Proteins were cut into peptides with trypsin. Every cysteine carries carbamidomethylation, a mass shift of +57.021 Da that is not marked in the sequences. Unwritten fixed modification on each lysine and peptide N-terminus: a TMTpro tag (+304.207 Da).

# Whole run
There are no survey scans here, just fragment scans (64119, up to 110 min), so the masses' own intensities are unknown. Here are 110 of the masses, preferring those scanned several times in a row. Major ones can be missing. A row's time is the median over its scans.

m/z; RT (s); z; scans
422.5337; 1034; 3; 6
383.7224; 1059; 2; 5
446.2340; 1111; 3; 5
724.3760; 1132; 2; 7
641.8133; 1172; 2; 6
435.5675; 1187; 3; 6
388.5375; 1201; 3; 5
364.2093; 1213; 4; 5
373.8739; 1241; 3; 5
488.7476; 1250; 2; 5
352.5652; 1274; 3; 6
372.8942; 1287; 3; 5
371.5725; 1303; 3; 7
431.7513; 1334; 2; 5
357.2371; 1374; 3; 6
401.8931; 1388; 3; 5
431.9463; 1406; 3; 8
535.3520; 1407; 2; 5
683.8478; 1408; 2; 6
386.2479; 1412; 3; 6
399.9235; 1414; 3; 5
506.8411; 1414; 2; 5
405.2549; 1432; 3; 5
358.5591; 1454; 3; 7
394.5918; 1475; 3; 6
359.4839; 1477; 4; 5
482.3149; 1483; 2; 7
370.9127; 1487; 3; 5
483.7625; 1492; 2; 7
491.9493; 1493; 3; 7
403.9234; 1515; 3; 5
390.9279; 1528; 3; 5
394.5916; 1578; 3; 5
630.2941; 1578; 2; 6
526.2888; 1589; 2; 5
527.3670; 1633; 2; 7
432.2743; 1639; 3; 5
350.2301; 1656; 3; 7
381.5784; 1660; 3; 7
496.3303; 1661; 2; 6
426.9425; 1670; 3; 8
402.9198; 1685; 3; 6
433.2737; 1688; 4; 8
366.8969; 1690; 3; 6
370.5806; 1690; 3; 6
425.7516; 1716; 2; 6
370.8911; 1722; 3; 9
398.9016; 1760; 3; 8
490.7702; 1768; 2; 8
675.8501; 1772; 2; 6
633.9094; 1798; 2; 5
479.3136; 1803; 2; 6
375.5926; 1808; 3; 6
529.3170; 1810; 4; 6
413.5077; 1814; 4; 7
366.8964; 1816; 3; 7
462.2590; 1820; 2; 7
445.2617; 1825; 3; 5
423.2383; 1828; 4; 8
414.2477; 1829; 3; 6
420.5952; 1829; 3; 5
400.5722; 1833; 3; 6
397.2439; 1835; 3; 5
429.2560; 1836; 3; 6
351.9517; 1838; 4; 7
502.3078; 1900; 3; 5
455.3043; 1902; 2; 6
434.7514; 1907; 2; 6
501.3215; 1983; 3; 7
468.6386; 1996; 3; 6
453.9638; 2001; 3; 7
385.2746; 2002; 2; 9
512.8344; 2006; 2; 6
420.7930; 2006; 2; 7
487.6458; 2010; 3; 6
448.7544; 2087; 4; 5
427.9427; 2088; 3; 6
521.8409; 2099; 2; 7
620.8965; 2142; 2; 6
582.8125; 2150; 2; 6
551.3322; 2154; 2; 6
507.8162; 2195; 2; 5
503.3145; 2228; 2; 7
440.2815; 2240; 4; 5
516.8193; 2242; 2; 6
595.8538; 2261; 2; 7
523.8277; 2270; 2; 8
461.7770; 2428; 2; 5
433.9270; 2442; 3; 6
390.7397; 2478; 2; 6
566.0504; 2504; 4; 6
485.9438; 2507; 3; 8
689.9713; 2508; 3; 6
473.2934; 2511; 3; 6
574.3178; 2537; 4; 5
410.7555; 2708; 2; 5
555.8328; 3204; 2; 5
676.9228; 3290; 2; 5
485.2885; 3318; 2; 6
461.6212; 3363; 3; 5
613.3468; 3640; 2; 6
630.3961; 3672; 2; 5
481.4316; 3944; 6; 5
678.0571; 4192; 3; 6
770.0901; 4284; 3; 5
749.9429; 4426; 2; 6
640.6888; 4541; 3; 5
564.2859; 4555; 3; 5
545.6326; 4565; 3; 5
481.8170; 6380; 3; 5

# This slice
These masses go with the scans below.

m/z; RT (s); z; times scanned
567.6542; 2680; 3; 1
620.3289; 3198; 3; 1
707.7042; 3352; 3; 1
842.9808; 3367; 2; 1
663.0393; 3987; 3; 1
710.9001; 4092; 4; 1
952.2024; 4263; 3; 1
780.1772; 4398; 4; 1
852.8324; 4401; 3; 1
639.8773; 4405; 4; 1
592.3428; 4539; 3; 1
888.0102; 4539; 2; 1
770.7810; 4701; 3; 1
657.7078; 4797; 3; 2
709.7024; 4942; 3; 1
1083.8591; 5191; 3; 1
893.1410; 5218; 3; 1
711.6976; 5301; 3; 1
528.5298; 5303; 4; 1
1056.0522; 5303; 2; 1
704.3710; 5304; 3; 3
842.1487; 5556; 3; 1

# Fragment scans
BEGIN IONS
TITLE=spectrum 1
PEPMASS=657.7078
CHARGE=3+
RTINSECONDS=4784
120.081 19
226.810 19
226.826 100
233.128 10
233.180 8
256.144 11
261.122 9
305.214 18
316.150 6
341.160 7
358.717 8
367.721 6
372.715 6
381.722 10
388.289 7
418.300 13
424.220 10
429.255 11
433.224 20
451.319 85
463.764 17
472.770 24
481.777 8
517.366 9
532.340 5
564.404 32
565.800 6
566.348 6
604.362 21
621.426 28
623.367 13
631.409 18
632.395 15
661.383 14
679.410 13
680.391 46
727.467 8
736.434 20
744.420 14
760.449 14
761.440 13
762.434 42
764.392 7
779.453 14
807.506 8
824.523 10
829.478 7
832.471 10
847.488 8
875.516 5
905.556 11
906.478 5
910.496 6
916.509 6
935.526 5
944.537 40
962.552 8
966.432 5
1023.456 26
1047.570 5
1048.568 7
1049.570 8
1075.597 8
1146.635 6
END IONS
Fragment assignments: [(451.319, "y1"), (566.348, "y2"), (623.367, "y3"), (680.391, "y4"), (779.453, "y5"), (910.496, "y6"), (604.362, "b3"), (661.383, "b4"), (762.434, "b5"), (875.516, "b6"), (962.552, "b7"), (761.440, "y5-H2O"), (381.722, "y5-NH3²⁺"), (744.420, "b5-H2O"), (944.537, "b7-H2O"), (305.214, "intact tag")]
Best match: AIDGTLSVMVGGDK
ID confidence: 0.98
Could also be: none
Likely also present: IGGVESLDAPYLK [z=3] - b3 532.340, y2 564.404, b4 631.409, y3 727.467, b5 760.449, y4 824.523, b6 847.488, b8 1075.597, b9 1146.635

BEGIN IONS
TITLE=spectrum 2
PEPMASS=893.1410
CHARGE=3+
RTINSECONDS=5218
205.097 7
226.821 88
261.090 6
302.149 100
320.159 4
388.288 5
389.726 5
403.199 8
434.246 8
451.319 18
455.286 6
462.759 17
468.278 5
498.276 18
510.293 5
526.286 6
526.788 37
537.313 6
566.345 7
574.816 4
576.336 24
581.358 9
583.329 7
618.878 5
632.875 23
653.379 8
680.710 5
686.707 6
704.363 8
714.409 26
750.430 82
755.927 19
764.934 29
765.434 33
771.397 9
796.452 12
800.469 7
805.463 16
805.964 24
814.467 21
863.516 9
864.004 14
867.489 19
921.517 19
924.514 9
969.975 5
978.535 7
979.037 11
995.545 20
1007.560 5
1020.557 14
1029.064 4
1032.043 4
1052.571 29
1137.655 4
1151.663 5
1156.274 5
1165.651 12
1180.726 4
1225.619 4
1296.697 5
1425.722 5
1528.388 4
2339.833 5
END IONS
Fragment assignments: [(205.097, "y1"), (302.149, "y2"), (403.199, "y3"), (455.286, "b3²⁺"), (1151.663, "b5"), (576.336, "b5²⁺"), (632.875, "b6²⁺"), (714.409, "b7²⁺"), (764.934, "b8²⁺"), (814.467, "b9²⁺"), (864.004, "b10²⁺"), (921.517, "b11²⁺"), (978.535, "b12²⁺"), (1029.064, "b13²⁺"), (755.927, "b8-H2O²⁺"), (805.463, "b9-H2O²⁺"), (320.159, "TFA internal"), (765.434, "b8²⁺ isotope"), (805.964, "b9-H2O²⁺ isotope"), (979.037, "b12²⁺ isotope")]
Best match: GKDNQIYTVVDNTFATPW
ID confidence: 0.99
Could also be: none

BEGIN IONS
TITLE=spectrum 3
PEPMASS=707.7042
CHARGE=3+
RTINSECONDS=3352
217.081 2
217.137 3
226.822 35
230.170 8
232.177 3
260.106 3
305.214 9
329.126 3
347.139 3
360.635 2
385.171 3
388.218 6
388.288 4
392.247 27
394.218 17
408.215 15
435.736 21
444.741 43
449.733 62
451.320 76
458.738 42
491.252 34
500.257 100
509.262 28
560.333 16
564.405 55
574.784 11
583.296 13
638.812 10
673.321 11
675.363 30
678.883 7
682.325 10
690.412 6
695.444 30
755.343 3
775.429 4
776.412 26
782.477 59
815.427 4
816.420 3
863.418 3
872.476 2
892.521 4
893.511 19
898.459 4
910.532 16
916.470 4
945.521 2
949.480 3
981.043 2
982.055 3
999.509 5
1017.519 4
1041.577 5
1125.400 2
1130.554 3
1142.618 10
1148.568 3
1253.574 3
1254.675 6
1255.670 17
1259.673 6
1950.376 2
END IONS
Fragment assignments: no ion series assigned
Best match: none found

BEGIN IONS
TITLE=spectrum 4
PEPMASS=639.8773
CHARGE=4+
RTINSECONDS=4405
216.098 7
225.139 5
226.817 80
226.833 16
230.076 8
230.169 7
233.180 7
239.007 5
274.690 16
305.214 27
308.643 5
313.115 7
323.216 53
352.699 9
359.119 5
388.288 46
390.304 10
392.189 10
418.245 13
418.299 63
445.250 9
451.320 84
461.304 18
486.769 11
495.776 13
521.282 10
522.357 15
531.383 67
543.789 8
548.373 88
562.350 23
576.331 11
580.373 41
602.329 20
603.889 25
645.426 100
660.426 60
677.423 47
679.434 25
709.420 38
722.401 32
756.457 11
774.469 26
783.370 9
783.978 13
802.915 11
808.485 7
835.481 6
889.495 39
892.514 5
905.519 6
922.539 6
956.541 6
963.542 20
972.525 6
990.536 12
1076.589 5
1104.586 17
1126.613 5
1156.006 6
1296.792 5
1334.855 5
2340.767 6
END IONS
Fragment assignments: [(451.320, "y1"), (548.373, "y2"), (274.690, "y2²⁺"), (645.426, "y3"), (323.216, "y3²⁺"), (603.889, "y5²⁺"), (677.423, "y6²⁺"), (783.978, "y8²⁺"), (418.299, "b1"), (531.383, "b2"), (660.426, "b3"), (774.469, "b4"), (889.495, "b5"), (990.536, "b6"), (1104.586, "b7"), (956.541, "b11²⁺"), (756.457, "b4-H2O"), (972.525, "b6-H2O"), (390.304, "a1"), (1076.589, "a7"), (216.098, "TN internal"), (230.076, "ND internal"), (359.119, "END internal"), (562.350, "KE internal"), (709.420, "FKE internal"), (808.485, "VFKE internal"), (305.214, "intact tag")]
Best match: LLENDTNVFKEPPK
ID confidence: 0.99
Could also be: none

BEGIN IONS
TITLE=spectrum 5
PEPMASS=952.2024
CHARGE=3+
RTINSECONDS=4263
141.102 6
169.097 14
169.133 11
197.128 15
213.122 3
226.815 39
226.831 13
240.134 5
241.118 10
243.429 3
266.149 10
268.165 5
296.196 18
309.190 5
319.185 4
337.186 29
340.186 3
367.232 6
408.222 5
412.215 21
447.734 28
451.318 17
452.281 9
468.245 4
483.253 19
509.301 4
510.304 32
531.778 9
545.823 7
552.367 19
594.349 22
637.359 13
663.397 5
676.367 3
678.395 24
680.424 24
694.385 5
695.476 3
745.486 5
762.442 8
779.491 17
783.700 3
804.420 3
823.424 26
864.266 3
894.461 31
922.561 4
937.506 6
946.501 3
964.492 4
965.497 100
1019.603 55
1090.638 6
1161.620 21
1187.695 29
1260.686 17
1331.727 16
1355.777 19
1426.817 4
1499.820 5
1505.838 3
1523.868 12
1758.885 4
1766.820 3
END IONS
Fragment assignments: [(451.318, "y1"), (552.367, "y2"), (680.424, "y3"), (779.491, "y4"), (1019.603, "y6"), (510.304, "y6²⁺"), (1090.638, "y7"), (545.823, "y7²⁺"), (1187.695, "y8"), (594.349, "y8²⁺"), (1355.777, "y10"), (678.395, "y10²⁺"), (1426.817, "y11"), (1523.868, "y12"), (762.442, "y12²⁺"), (452.281, "b1"), (509.301, "b2"), (637.359, "b3"), (694.385, "b4"), (823.424, "b5"), (894.461, "b6"), (965.497, "b7"), (1161.620, "b9"), (1260.686, "b10"), (1331.727, "b11"), (1499.820, "b13"), (663.397, "y3-NH3"), (676.367, "b4-H2O"), (937.506, "a7"), (141.102, "AP-CO internal"), (169.097, "AP internal"), (169.133, "PV-CO internal"), (197.128, "PV internal"), (213.122, "PE[Methyl]-CO internal"), (240.134, "AAP internal"), (241.118, "PE[Methyl] internal"), (266.149, "PAP internal"), (268.165, "APV internal"), (296.196, "PVV internal"), (337.186, "APAP internal"), (340.186, "PE[Methyl]V internal"), (367.232, "APVV internal"), (468.245, "PE[Methyl]VQ internal")]
Best match: FGQGEAAPVVAPAPAPAPE[Methyl]VQTK
ID confidence: 0.90
Could also be: none

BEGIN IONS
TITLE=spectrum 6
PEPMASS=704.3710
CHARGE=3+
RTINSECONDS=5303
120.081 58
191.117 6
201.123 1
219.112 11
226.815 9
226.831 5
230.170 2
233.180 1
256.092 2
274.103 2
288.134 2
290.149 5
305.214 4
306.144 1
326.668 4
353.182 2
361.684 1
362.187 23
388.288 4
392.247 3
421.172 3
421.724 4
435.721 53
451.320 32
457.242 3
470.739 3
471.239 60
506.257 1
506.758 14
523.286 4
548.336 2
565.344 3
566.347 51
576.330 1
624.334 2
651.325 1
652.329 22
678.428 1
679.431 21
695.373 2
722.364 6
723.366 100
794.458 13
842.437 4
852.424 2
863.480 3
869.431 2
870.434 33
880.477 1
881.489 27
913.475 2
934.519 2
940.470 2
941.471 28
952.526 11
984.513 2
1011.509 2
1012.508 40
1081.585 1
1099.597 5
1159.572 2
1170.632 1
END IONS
Fragment assignments: [(451.320, "y1"), (566.347, "y2"), (679.431, "y3"), (794.458, "y4"), (881.489, "y5"), (952.526, "y6"), (1099.597, "y7"), (1170.632, "y8"), (392.247, "b1"), (523.286, "b2"), (652.329, "b3"), (723.366, "b4"), (870.434, "b5"), (941.471, "b6"), (1012.508, "b7"), (1159.572, "b8"), (548.336, "y2-H2O"), (863.480, "y5-H2O"), (934.519, "y6-H2O"), (1081.585, "y7-H2O"), (852.424, "b5-H2O"), (624.334, "a3"), (695.373, "a4"), (842.437, "a5"), (913.475, "a6"), (984.513, "a7"), (191.117, "AF-CO internal"), (219.112, "AF internal"), (256.092, "ASD-H2O internal"), (274.103, "ASD internal"), (288.134, "FAS-H2O internal"), (290.149, "AFA internal"), (306.144, "FAS internal"), (421.172, "FASD internal"), (120.081, "imm F"), (305.214, "intact tag")]
Best match: SMEAFAAFASDLDK
ID confidence: 0.99
Could also be: none

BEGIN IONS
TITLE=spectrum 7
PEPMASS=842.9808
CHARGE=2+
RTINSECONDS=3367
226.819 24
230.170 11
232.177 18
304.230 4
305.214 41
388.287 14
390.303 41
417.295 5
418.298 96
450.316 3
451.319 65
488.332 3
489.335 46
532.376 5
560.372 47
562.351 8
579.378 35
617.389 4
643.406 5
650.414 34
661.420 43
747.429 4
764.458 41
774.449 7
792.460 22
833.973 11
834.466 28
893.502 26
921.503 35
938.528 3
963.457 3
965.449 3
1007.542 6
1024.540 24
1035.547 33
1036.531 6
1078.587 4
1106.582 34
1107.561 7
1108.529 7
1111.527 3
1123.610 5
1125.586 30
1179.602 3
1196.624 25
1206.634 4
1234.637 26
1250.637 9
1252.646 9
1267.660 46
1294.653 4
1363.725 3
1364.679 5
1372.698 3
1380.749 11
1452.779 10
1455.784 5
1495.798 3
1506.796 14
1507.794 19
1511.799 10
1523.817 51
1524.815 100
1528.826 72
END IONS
Fragment assignments: [(451.319, "y1"), (579.378, "y2"), (650.414, "y3"), (764.458, "y4"), (893.502, "y5"), (1024.540, "y6"), (1125.586, "y7"), (1196.624, "y8"), (1267.660, "y9"), (418.298, "b1"), (489.335, "b2"), (560.372, "b3"), (661.420, "b4"), (792.460, "b5"), (921.503, "b6"), (1035.547, "b7"), (1106.582, "b8"), (1234.637, "b9"), (562.351, "y2-NH3"), (747.429, "y4-NH3"), (1179.602, "y8-NH3"), (1250.637, "y9-NH3"), (643.406, "b4-H2O"), (774.449, "b5-H2O"), (390.303, "a1"), (532.376, "a3"), (1078.587, "a8"), (833.973, "precursor-H2O²⁺"), (834.466, "precursor-NH3²⁺"), (305.214, "intact tag")]
Best match: IAATMENAQK
ID confidence: 0.99
Could also be: none

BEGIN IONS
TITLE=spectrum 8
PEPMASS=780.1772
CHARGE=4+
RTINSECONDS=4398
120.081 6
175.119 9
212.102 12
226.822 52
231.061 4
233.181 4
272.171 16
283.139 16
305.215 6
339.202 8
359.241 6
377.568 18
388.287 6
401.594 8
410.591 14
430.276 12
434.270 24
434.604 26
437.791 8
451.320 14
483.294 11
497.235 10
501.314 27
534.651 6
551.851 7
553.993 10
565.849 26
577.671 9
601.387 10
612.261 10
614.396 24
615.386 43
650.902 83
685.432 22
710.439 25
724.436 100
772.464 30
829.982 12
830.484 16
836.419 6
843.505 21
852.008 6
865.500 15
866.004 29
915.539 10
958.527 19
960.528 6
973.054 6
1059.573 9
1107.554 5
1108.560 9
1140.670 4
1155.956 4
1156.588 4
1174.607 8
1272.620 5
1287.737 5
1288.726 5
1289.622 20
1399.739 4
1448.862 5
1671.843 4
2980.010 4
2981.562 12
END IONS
Fragment assignments: [(175.119, "y1"), (359.241, "y3"), (430.276, "y4"), (501.314, "y5"), (614.396, "y6"), (685.432, "y7"), (772.464, "y8"), (843.505, "y9"), (958.527, "y10"), (1059.573, "y11"), (1174.607, "y12"), (1289.622, "y13"), (437.791, "b2²⁺"), (565.849, "b5²⁺"), (377.568, "b5³⁺"), (615.386, "b6²⁺"), (410.591, "b6³⁺"), (650.902, "b7²⁺"), (434.270, "b7³⁺"), (724.436, "b8²⁺"), (483.294, "b8³⁺"), (534.651, "b10³⁺"), (829.982, "b11²⁺"), (865.500, "b12²⁺"), (1156.588, "y12-H2O"), (1272.620, "y13-NH3"), (212.102, "PGG internal"), (231.061, "DD internal"), (283.139, "PGGA internal"), (497.235, "PGGAVD internal"), (120.081, "imm F"), (305.215, "intact tag"), (434.604, "b7³⁺ isotope"), (830.484, "b11²⁺ isotope"), (866.004, "b12²⁺ isotope")]
Best match: KHAGQVAFPGGAVDDTDASAIAAALR
ID confidence: 0.99
Could also be: none

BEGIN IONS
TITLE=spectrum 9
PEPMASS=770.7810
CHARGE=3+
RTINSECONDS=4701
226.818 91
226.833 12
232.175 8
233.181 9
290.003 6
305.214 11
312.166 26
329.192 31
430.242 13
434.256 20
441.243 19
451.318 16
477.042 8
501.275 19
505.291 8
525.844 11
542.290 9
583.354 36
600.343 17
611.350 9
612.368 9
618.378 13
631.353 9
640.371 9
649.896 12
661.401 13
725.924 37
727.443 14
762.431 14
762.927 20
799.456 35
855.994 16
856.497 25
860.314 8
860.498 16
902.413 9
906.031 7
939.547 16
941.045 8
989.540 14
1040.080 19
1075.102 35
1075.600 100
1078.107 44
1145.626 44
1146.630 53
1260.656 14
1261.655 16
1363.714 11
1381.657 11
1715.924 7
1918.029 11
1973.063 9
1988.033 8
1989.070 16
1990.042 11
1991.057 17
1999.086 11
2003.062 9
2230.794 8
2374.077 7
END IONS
Fragment assignments: [(329.192, "y3"), (430.242, "y4"), (501.275, "y5"), (600.343, "y6"), (860.498, "y8"), (989.540, "y9"), (1145.626, "y11"), (1260.656, "y12"), (434.256, "b1"), (505.291, "b2"), (618.378, "b3"), (525.844, "b4²⁺"), (583.354, "b5²⁺"), (661.401, "b7²⁺"), (725.924, "b8²⁺"), (799.456, "b9²⁺"), (855.994, "b10²⁺"), (941.045, "b12²⁺"), (312.166, "y3-NH3"), (305.214, "intact tag"), (856.497, "b10²⁺ isotope"), (1146.630, "y11 isotope"), (1261.655, "y12 isotope")]
Best match: EALKN[Deamidated]GVEFIVATPGR
ID confidence: 0.99
Could also be: none

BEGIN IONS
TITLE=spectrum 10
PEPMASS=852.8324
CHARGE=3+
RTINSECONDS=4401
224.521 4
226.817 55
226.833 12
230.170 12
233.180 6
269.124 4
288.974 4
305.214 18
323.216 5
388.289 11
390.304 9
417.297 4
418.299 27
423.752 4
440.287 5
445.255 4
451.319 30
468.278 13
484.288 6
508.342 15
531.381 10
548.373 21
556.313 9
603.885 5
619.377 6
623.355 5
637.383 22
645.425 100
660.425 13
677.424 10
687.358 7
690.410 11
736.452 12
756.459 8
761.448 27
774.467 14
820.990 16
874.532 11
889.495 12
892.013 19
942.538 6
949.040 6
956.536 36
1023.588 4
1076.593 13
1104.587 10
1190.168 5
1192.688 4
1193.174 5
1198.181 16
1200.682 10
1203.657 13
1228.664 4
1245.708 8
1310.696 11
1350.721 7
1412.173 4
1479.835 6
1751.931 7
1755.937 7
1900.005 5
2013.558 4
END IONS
Same neutral mass as scan 4, in a different charge state and at about the same time. Shared peaks include scan 4's b7, b11²⁺, y1, y2, y3, y3²⁺, y5²⁺ and y6²⁺.
Fragment assignments: [(451.319, "y1"), (548.373, "y2"), (645.425, "y3"), (323.216, "y3²⁺"), (603.885, "y5²⁺"), (677.424, "y6²⁺"), (949.040, "y11²⁺"), (418.299, "b1"), (531.381, "b2"), (660.425, "b3"), (774.467, "b4"), (889.495, "b5"), (1104.587, "b7"), (1203.657, "b8"), (1350.721, "b9"), (892.013, "b10²⁺"), (956.536, "b11²⁺"), (756.459, "b4-H2O"), (390.304, "a1"), (1076.593, "a7"), (305.214, "intact tag")]
Best match: LLENDTNVFKEPPK
ID confidence: 0.99
Could also be: none

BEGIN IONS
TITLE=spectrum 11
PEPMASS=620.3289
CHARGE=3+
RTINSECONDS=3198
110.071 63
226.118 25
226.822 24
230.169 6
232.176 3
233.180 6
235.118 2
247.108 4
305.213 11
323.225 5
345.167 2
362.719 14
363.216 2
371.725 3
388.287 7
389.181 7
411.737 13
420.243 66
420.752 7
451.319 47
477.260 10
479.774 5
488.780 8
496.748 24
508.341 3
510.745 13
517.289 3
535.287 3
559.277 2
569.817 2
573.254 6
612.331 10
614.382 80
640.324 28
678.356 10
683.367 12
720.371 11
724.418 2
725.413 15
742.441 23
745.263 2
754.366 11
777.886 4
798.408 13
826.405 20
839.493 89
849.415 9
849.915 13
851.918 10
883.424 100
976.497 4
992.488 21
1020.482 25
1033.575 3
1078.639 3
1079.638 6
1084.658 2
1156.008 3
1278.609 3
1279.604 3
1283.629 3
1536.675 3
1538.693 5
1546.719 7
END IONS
Fragment assignments: [(451.319, "y1"), (614.382, "y2"), (742.441, "y3"), (371.725, "y3²⁺"), (839.493, "y4"), (488.780, "y5²⁺"), (1033.575, "y6"), (517.289, "y6²⁺"), (720.371, "y9²⁺"), (420.243, "b1"), (477.260, "b2"), (640.324, "b3"), (826.405, "b4"), (883.424, "b5"), (1020.482, "b6"), (510.745, "b6²⁺"), (559.277, "b7²⁺"), (725.413, "y3-NH3"), (411.737, "y4-NH3²⁺"), (612.331, "a3"), (798.408, "a4"), (992.488, "a6"), (226.118, "PQ internal"), (235.118, "HP internal"), (389.181, "PQY internal"), (110.071, "imm H"), (305.213, "intact tag")]
Best match: N[Deamidated]GYWGHPQYK
ID confidence: 0.99
Could also be: none

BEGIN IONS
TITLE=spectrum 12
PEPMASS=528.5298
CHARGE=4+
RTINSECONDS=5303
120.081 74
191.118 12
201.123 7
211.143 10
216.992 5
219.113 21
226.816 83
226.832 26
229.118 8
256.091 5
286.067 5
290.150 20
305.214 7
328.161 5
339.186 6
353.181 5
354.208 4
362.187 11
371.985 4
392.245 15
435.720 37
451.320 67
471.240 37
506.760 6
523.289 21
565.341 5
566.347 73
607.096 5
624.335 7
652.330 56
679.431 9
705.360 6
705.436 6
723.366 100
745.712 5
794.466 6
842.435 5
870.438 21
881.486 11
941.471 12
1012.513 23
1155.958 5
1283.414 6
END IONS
The same neutral mass as scan 6, at another charge and at about the same time. Recurring here: that scan's b5, b6, b7, y1, y2, y3, y4 and y5.
Fragment assignments: [(451.320, "y1"), (566.347, "y2"), (679.431, "y3"), (794.466, "y4"), (881.486, "y5"), (392.245, "b1"), (523.289, "b2"), (652.330, "b3"), (723.366, "b4"), (870.438, "b5"), (941.471, "b6"), (1012.513, "b7"), (705.360, "b4-H2O"), (624.335, "a3"), (842.435, "a5"), (191.118, "AF-CO internal"), (201.123, "DL-CO internal"), (219.113, "AF internal"), (229.118, "DL internal"), (290.150, "AFA internal"), (120.081, "imm F"), (305.214, "intact tag")]
Best match: SMEAFAAFASDLDK
ID confidence: 0.99
Could also be: none

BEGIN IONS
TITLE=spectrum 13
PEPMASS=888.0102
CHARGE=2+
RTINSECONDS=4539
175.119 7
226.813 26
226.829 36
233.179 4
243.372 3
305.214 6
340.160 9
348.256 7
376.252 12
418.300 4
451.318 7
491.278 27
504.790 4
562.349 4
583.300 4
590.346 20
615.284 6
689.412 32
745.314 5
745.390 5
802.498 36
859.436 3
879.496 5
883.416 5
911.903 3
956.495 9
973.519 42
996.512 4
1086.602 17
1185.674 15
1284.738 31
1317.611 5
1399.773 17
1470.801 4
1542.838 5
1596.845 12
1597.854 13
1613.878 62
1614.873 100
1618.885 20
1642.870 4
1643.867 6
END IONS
Fragment assignments: [(175.119, "y1"), (973.519, "y8"), (1086.602, "y9"), (1185.674, "y10"), (1284.738, "y11"), (1399.773, "y12"), (376.252, "b1"), (491.278, "b2"), (590.346, "b3"), (689.412, "b4"), (802.498, "b5"), (859.436, "y7-NH3"), (956.495, "y8-NH3"), (1470.801, "b11-NH3"), (348.256, "a1"), (562.349, "a3"), (879.496, "precursor-NH3²⁺"), (340.160, "PNQ internal"), (615.284, "PNQFQ internal"), (305.214, "intact tag")]
Best match: ADVVLPNQFQALR
ID confidence: 0.99
Could also be: none

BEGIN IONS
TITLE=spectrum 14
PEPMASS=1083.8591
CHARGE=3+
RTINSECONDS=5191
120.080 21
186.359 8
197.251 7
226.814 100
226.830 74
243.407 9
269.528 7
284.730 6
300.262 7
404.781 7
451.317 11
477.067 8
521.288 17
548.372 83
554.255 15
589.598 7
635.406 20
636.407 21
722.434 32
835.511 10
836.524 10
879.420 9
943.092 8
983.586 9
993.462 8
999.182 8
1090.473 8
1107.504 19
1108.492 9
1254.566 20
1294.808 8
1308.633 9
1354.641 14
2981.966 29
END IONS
Fragment assignments: [(451.317, "y1"), (548.372, "y2"), (635.406, "y3"), (722.434, "y4"), (835.511, "y5"), (521.288, "b2"), (879.420, "b5"), (993.462, "b6"), (1107.504, "b8"), (1254.566, "b9"), (1090.473, "b8-NH3"), (120.080, "imm F")]
Best match: TDWGDNGGFVSDFYSNNSFLSSPK
ID confidence: 0.90
Could also be: none

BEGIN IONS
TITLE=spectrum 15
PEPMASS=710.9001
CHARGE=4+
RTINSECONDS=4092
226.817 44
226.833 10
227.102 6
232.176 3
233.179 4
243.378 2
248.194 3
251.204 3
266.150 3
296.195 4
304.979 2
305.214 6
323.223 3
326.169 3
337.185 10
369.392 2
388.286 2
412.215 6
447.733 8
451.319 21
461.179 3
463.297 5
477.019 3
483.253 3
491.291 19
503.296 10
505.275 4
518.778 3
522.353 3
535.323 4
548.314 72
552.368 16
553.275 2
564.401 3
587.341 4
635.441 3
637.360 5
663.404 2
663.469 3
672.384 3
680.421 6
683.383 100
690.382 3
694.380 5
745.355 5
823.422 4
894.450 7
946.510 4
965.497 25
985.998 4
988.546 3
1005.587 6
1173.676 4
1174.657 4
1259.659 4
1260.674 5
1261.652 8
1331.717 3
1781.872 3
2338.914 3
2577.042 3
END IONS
Compared with scan 5, this peptide measures about 14.01 Da lighter. Shared peaks include that scan's b5, b6, b7, b10, b11, y1, y2 and y3. Moved by the same mass, divided by the ion's charge: that scan's y6 to 1005.587, y6²⁺ to 503.296, y8 to 1173.676, y8²⁺ to 587.341.
Fragment assignments: [(451.319, "y1"), (552.368, "y2"), (680.421, "y3"), (1005.587, "y6"), (503.296, "y6²⁺"), (1173.676, "y8"), (587.341, "y8²⁺"), (637.360, "b3"), (694.380, "b4"), (823.422, "b5"), (894.450, "b6"), (965.497, "b7"), (1260.674, "b10"), (1331.717, "b11"), (663.404, "y3-NH3"), (988.546, "y6-NH3"), (491.291, "b2-H2O"), (266.150, "PAP internal"), (296.195, "PVV internal"), (326.169, "PEV internal"), (337.185, "APAP internal"), (505.275, "PAPAPA internal"), (535.323, "PVVAPA internal"), (305.214, "intact tag")]
Best match: FGQGEAAPVVAPAPAPAPEVQTK
ID confidence: 0.99
Could also be: none

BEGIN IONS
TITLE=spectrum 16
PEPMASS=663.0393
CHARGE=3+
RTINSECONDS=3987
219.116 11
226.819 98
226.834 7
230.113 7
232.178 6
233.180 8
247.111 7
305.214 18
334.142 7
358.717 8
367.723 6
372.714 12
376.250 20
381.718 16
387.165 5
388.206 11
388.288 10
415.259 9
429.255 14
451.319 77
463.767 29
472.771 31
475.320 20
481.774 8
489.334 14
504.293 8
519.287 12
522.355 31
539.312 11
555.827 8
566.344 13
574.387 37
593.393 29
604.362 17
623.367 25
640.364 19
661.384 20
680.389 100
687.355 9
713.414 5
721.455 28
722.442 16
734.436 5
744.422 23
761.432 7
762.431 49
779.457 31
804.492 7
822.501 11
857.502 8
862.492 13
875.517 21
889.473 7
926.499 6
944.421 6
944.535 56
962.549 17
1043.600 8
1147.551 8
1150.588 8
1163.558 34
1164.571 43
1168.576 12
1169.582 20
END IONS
Compared with scan 1, this peptide measures about 15.99 Da heavier. Recurring here: that scan's b5, b6, b7, y1, y2, y3, y4 and y5. Moved by the same mass: scan 1's y6 to 926.499.
Fragment assignments: [(451.319, "y1"), (566.344, "y2"), (623.367, "y3"), (680.389, "y4"), (779.457, "y5"), (926.499, "y6"), (376.250, "b1"), (489.334, "b2"), (604.362, "b3"), (661.384, "b4"), (762.431, "b5"), (875.517, "b6"), (962.549, "b7"), (381.718, "y5-NH3²⁺"), (862.492, "y6-CH4SO"), (744.422, "b5-H2O"), (857.502, "b6-H2O"), (944.535, "b7-H2O"), (1043.600, "b8-H2O"), (734.436, "a5"), (219.116, "VM[Oxidation]-CO internal"), (247.111, "VM[Oxidation] internal"), (334.142, "SVM[Oxidation] internal"), (305.214, "intact tag")]
Best match: AIDGTLSVM[Oxidation]VGGDK
ID confidence: 0.99
Could also be: none

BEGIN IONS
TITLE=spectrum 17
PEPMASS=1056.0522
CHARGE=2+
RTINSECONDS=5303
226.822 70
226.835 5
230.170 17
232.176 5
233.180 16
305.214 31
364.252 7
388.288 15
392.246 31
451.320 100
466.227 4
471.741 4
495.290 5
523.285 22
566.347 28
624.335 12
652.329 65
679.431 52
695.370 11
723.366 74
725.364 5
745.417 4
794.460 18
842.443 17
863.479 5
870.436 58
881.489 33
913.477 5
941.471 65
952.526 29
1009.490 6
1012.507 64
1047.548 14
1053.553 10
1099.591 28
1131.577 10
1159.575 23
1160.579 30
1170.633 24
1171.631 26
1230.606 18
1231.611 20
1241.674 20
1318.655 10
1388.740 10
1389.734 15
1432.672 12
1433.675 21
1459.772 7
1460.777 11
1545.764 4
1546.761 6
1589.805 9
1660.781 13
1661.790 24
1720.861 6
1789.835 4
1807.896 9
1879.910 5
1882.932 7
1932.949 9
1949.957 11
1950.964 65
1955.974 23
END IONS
The same neutral mass as scan 12, in a different charge state and at about the same time. Shared peaks include that scan's b5, b6, b7, y1, y2, y3, y4 and y5.
Fragment assignments: [(451.320, "y1"), (566.347, "y2"), (679.431, "y3"), (794.460, "y4"), (881.489, "y5"), (952.526, "y6"), (1099.591, "y7"), (1170.633, "y8"), (1241.674, "y9"), (1388.740, "y10"), (1459.772, "y11"), (392.246, "b1"), (523.285, "b2"), (652.329, "b3"), (723.366, "b4"), (870.436, "b5"), (941.471, "b6"), (1012.507, "b7"), (1159.575, "b8"), (1230.606, "b9"), (1432.672, "b11"), (1545.764, "b12"), (1660.781, "b13"), (863.479, "y5-H2O"), (364.252, "a1"), (495.290, "a2"), (624.335, "a3"), (695.370, "a4"), (842.443, "a5"), (913.477, "a6"), (1131.577, "a8"), (1047.548, "precursor-NH3²⁺"), (305.214, "intact tag"), (1160.579, "b8 isotope"), (1171.631, "y8 isotope"), (1231.611, "b9 isotope"), (1389.734, "y10 isotope"), (1433.675, "b11 isotope"), (1460.777, "y11 isotope"), (1546.761, "b12 isotope"), (1661.790, "b13 isotope")]
Best match: SMEAFAAFASDLDK
ID confidence: 0.99
Could also be: none

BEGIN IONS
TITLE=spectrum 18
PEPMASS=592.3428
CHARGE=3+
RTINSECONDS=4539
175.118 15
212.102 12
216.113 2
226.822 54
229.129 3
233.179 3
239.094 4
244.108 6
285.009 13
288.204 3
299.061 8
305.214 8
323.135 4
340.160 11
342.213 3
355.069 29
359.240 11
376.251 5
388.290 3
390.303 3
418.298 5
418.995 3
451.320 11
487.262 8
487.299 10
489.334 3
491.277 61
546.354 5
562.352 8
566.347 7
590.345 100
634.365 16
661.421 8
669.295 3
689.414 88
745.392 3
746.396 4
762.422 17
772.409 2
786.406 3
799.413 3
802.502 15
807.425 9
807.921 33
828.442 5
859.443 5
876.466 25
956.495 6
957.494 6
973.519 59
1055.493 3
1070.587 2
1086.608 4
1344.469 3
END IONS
The same neutral mass as scan 13, at another charge and at about the same time. Recurring here: that scan's b1, b2, b3, b4, b5, y1, y8 and y9.
Fragment assignments: [(175.118, "y1"), (288.204, "y2"), (359.240, "y3"), (487.299, "y4"), (634.365, "y5"), (762.422, "y6"), (876.466, "y7"), (973.519, "y8"), (487.262, "y8²⁺"), (1086.608, "y9"), (376.251, "b1"), (491.277, "b2"), (590.345, "b3"), (689.414, "b4"), (802.502, "b5"), (342.213, "y3-NH3"), (745.392, "y6-NH3"), (859.443, "y7-NH3"), (956.495, "y8-NH3"), (562.352, "a3"), (661.421, "a4"), (212.102, "PN internal"), (340.160, "PNQ internal"), (305.214, "intact tag"), (957.494, "y8-NH3 isotope")]
Best match: ADVVLPNQFQALR
ID confidence: 0.99
Could also be: none

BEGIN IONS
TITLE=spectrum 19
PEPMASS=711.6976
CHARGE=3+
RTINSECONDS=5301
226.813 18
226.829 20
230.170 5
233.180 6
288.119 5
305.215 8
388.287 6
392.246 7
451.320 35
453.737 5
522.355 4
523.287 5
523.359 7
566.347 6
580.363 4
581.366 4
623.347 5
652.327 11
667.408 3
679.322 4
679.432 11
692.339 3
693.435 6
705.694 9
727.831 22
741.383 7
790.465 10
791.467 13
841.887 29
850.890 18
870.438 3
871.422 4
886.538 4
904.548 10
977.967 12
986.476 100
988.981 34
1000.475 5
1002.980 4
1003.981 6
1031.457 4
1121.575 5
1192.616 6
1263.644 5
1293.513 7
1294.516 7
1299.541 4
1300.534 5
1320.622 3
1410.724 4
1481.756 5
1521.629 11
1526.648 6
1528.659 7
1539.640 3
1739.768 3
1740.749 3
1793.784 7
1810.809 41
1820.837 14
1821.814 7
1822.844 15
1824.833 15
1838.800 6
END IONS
Against scan 6, this peptide measures about 21.98 Da heavier. The peaks in common include scan 6's b1, b2, b3, b5, y1, y2 and y3. Shifted by that mass: that scan's y7 to 1121.575, y8 to 1192.616.
Fragment assignments: [(451.320, "y1"), (566.347, "y2"), (679.432, "y3"), (1121.575, "y7"), (1192.616, "y8"), (1263.644, "y9"), (1410.724, "y10"), (1481.756, "y11"), (741.383, "y11²⁺"), (871.422, "y13²⁺"), (392.246, "b1"), (523.287, "b2"), (652.327, "b3"), (870.438, "b5"), (705.694, "precursor-H2O³⁺"), (305.215, "intact tag")]
Best match: SMEAFAAFASDLDK with a sodium ion in place of a proton (+21.982 Da); the site is not settled
ID confidence: 0.90
Could also be: none

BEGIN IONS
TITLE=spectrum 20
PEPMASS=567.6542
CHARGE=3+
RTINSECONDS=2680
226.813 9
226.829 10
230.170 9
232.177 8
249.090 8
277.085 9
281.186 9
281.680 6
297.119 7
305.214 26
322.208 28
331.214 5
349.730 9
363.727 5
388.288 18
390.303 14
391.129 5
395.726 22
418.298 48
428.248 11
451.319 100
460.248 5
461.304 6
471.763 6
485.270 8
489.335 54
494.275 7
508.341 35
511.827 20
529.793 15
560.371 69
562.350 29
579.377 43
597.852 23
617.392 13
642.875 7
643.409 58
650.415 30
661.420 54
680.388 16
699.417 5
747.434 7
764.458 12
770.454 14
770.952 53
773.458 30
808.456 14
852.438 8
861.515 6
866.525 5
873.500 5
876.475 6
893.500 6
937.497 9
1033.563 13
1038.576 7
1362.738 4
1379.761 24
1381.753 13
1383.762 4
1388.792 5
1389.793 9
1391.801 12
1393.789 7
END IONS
Against scan 7, the neutral mass is about 15.99 Da heavier. The peaks in common include scan 7's b2, b3, b4, y1, y2, y3, y4 and y5. Shifted by that mass: scan 7's b5 to 808.456, b6 to 937.497.
Fragment assignments: [(451.319, "y1"), (579.377, "y2"), (650.415, "y3"), (764.458, "y4"), (893.500, "y5"), (418.298, "b1"), (489.335, "b2"), (560.371, "b3"), (661.420, "b4"), (808.456, "b5"), (937.497, "b6"), (562.350, "y2-NH3"), (281.680, "y2-NH3²⁺"), (747.434, "y4-NH3"), (876.475, "y5-NH3"), (643.409, "b4-H2O"), (873.500, "b6-CH4SO"), (390.303, "a1"), (249.090, "TM[Oxidation] internal"), (277.085, "M[Oxidation]E internal"), (391.129, "M[Oxidation]EN internal"), (305.214, "intact tag")]
Best match: IAATM[Oxidation]ENAQK
ID confidence: 0.99
Could also be: none

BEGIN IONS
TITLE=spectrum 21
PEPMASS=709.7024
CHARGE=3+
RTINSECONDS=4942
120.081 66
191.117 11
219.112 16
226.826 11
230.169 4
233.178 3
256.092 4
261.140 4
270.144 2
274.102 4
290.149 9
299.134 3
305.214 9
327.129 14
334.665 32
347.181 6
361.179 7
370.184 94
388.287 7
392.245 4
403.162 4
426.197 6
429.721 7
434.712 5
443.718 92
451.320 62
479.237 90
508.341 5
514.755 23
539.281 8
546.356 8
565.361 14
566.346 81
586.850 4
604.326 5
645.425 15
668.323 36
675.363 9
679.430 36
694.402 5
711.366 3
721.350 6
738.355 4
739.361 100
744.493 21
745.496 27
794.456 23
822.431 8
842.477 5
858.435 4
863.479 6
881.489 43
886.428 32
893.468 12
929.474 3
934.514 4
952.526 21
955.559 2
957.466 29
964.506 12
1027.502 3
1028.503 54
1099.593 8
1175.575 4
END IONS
Compared with scan 6, the neutral mass is about 15.99 Da heavier. Shared peaks include that scan's b1, y1, y2, y3, y4, y5, y6 and y7. Moved by the same mass: that scan's b2 to 539.281, b3 to 668.323, b4 to 739.361, b5 to 886.428, b6 to 957.466.
Fragment assignments: [(451.320, "y1"), (566.346, "y2"), (679.430, "y3"), (794.456, "y4"), (881.489, "y5"), (952.526, "y6"), (1099.593, "y7"), (392.245, "b1"), (539.281, "b2"), (668.323, "b3"), (739.361, "b4"), (886.428, "b5"), (957.466, "b6"), (1028.503, "b7"), (1175.575, "b8"), (863.479, "y5-H2O"), (934.514, "y6-H2O"), (604.326, "b3-CH4SO"), (675.363, "b4-CH4SO"), (721.350, "b4-H2O"), (822.431, "b5-CH4SO"), (893.468, "b6-CH4SO"), (964.506, "b7-CH4SO"), (711.366, "a4"), (858.435, "a5"), (929.474, "a6"), (191.117, "AF-CO internal"), (219.112, "AF internal"), (256.092, "ASD-H2O internal"), (274.102, "ASD internal"), (290.149, "AFA internal"), (120.081, "imm F"), (305.214, "intact tag")]
Best match: SM[Oxidation]EAFAAFASDLDK
ID confidence: 0.99
Could also be: none
Likely also present: AAVVVPDNVLFEGGK [z=3] - y2 508.341, b3 546.356, y3 565.361, b4 645.425, y4 694.402, b5 744.493

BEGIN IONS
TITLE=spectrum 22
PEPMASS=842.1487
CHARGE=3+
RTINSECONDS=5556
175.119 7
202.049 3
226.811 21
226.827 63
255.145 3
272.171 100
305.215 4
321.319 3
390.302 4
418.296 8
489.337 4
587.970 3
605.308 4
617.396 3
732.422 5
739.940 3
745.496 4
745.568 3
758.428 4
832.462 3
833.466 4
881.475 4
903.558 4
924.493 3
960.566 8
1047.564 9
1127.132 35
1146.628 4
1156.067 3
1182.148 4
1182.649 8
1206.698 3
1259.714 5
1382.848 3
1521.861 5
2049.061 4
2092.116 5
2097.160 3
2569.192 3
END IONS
Fragment assignments: [(175.119, "y1"), (272.171, "y2"), (605.308, "y5"), (418.296, "b1"), (489.337, "b2"), (617.396, "b3"), (732.422, "b4"), (833.466, "b5"), (1047.564, "b7"), (1146.628, "b8"), (1259.714, "b9"), (960.566, "b12²⁺"), (1127.132, "b15²⁺"), (255.145, "y2-NH3"), (390.302, "a1"), (305.215, "intact tag")]
Best match: LAQDTVDVLLKDFADPR
ID confidence: 0.99
Could also be: none

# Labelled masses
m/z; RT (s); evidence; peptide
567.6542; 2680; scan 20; IAATM[Oxidation]ENAQK
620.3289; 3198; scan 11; N[Deamidated]GYWGHPQYK
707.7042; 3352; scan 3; unlabelled
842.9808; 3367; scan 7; IAATMENAQK
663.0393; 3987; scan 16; AIDGTLSVM[Oxidation]VGGDK
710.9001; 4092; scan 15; FGQGEAAPVVAPAPAPAPEVQTK
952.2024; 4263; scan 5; FGQGEAAPVVAPAPAPAPE[Methyl]VQTK
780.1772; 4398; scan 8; KHAGQVAFPGGAVDDTDASAIAAALR
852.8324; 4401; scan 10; LLENDTNVFKEPPK
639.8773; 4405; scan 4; LLENDTNVFKEPPK
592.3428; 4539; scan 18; ADVVLPNQFQALR
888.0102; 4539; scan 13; ADVVLPNQFQALR
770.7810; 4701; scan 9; EALKN[Deamidated]GVEFIVATPGR
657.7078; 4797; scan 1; AIDGTLSVMVGGDK
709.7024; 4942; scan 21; SM[Oxidation]EAFAAFASDLDK
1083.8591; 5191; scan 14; TDWGDNGGFVSDFYSNNSFLSSPK
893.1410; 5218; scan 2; GKDNQIYTVVDNTFATPW
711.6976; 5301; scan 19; SMEAFAAFASDLDK with a sodium ion in place of a proton (+21.982 Da); the site is not settled
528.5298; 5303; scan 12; SMEAFAAFASDLDK
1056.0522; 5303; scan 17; SMEAFAAFASDLDK
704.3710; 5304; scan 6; SMEAFAAFASDLDK
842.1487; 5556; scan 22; LAQDTVDVLLKDFADPR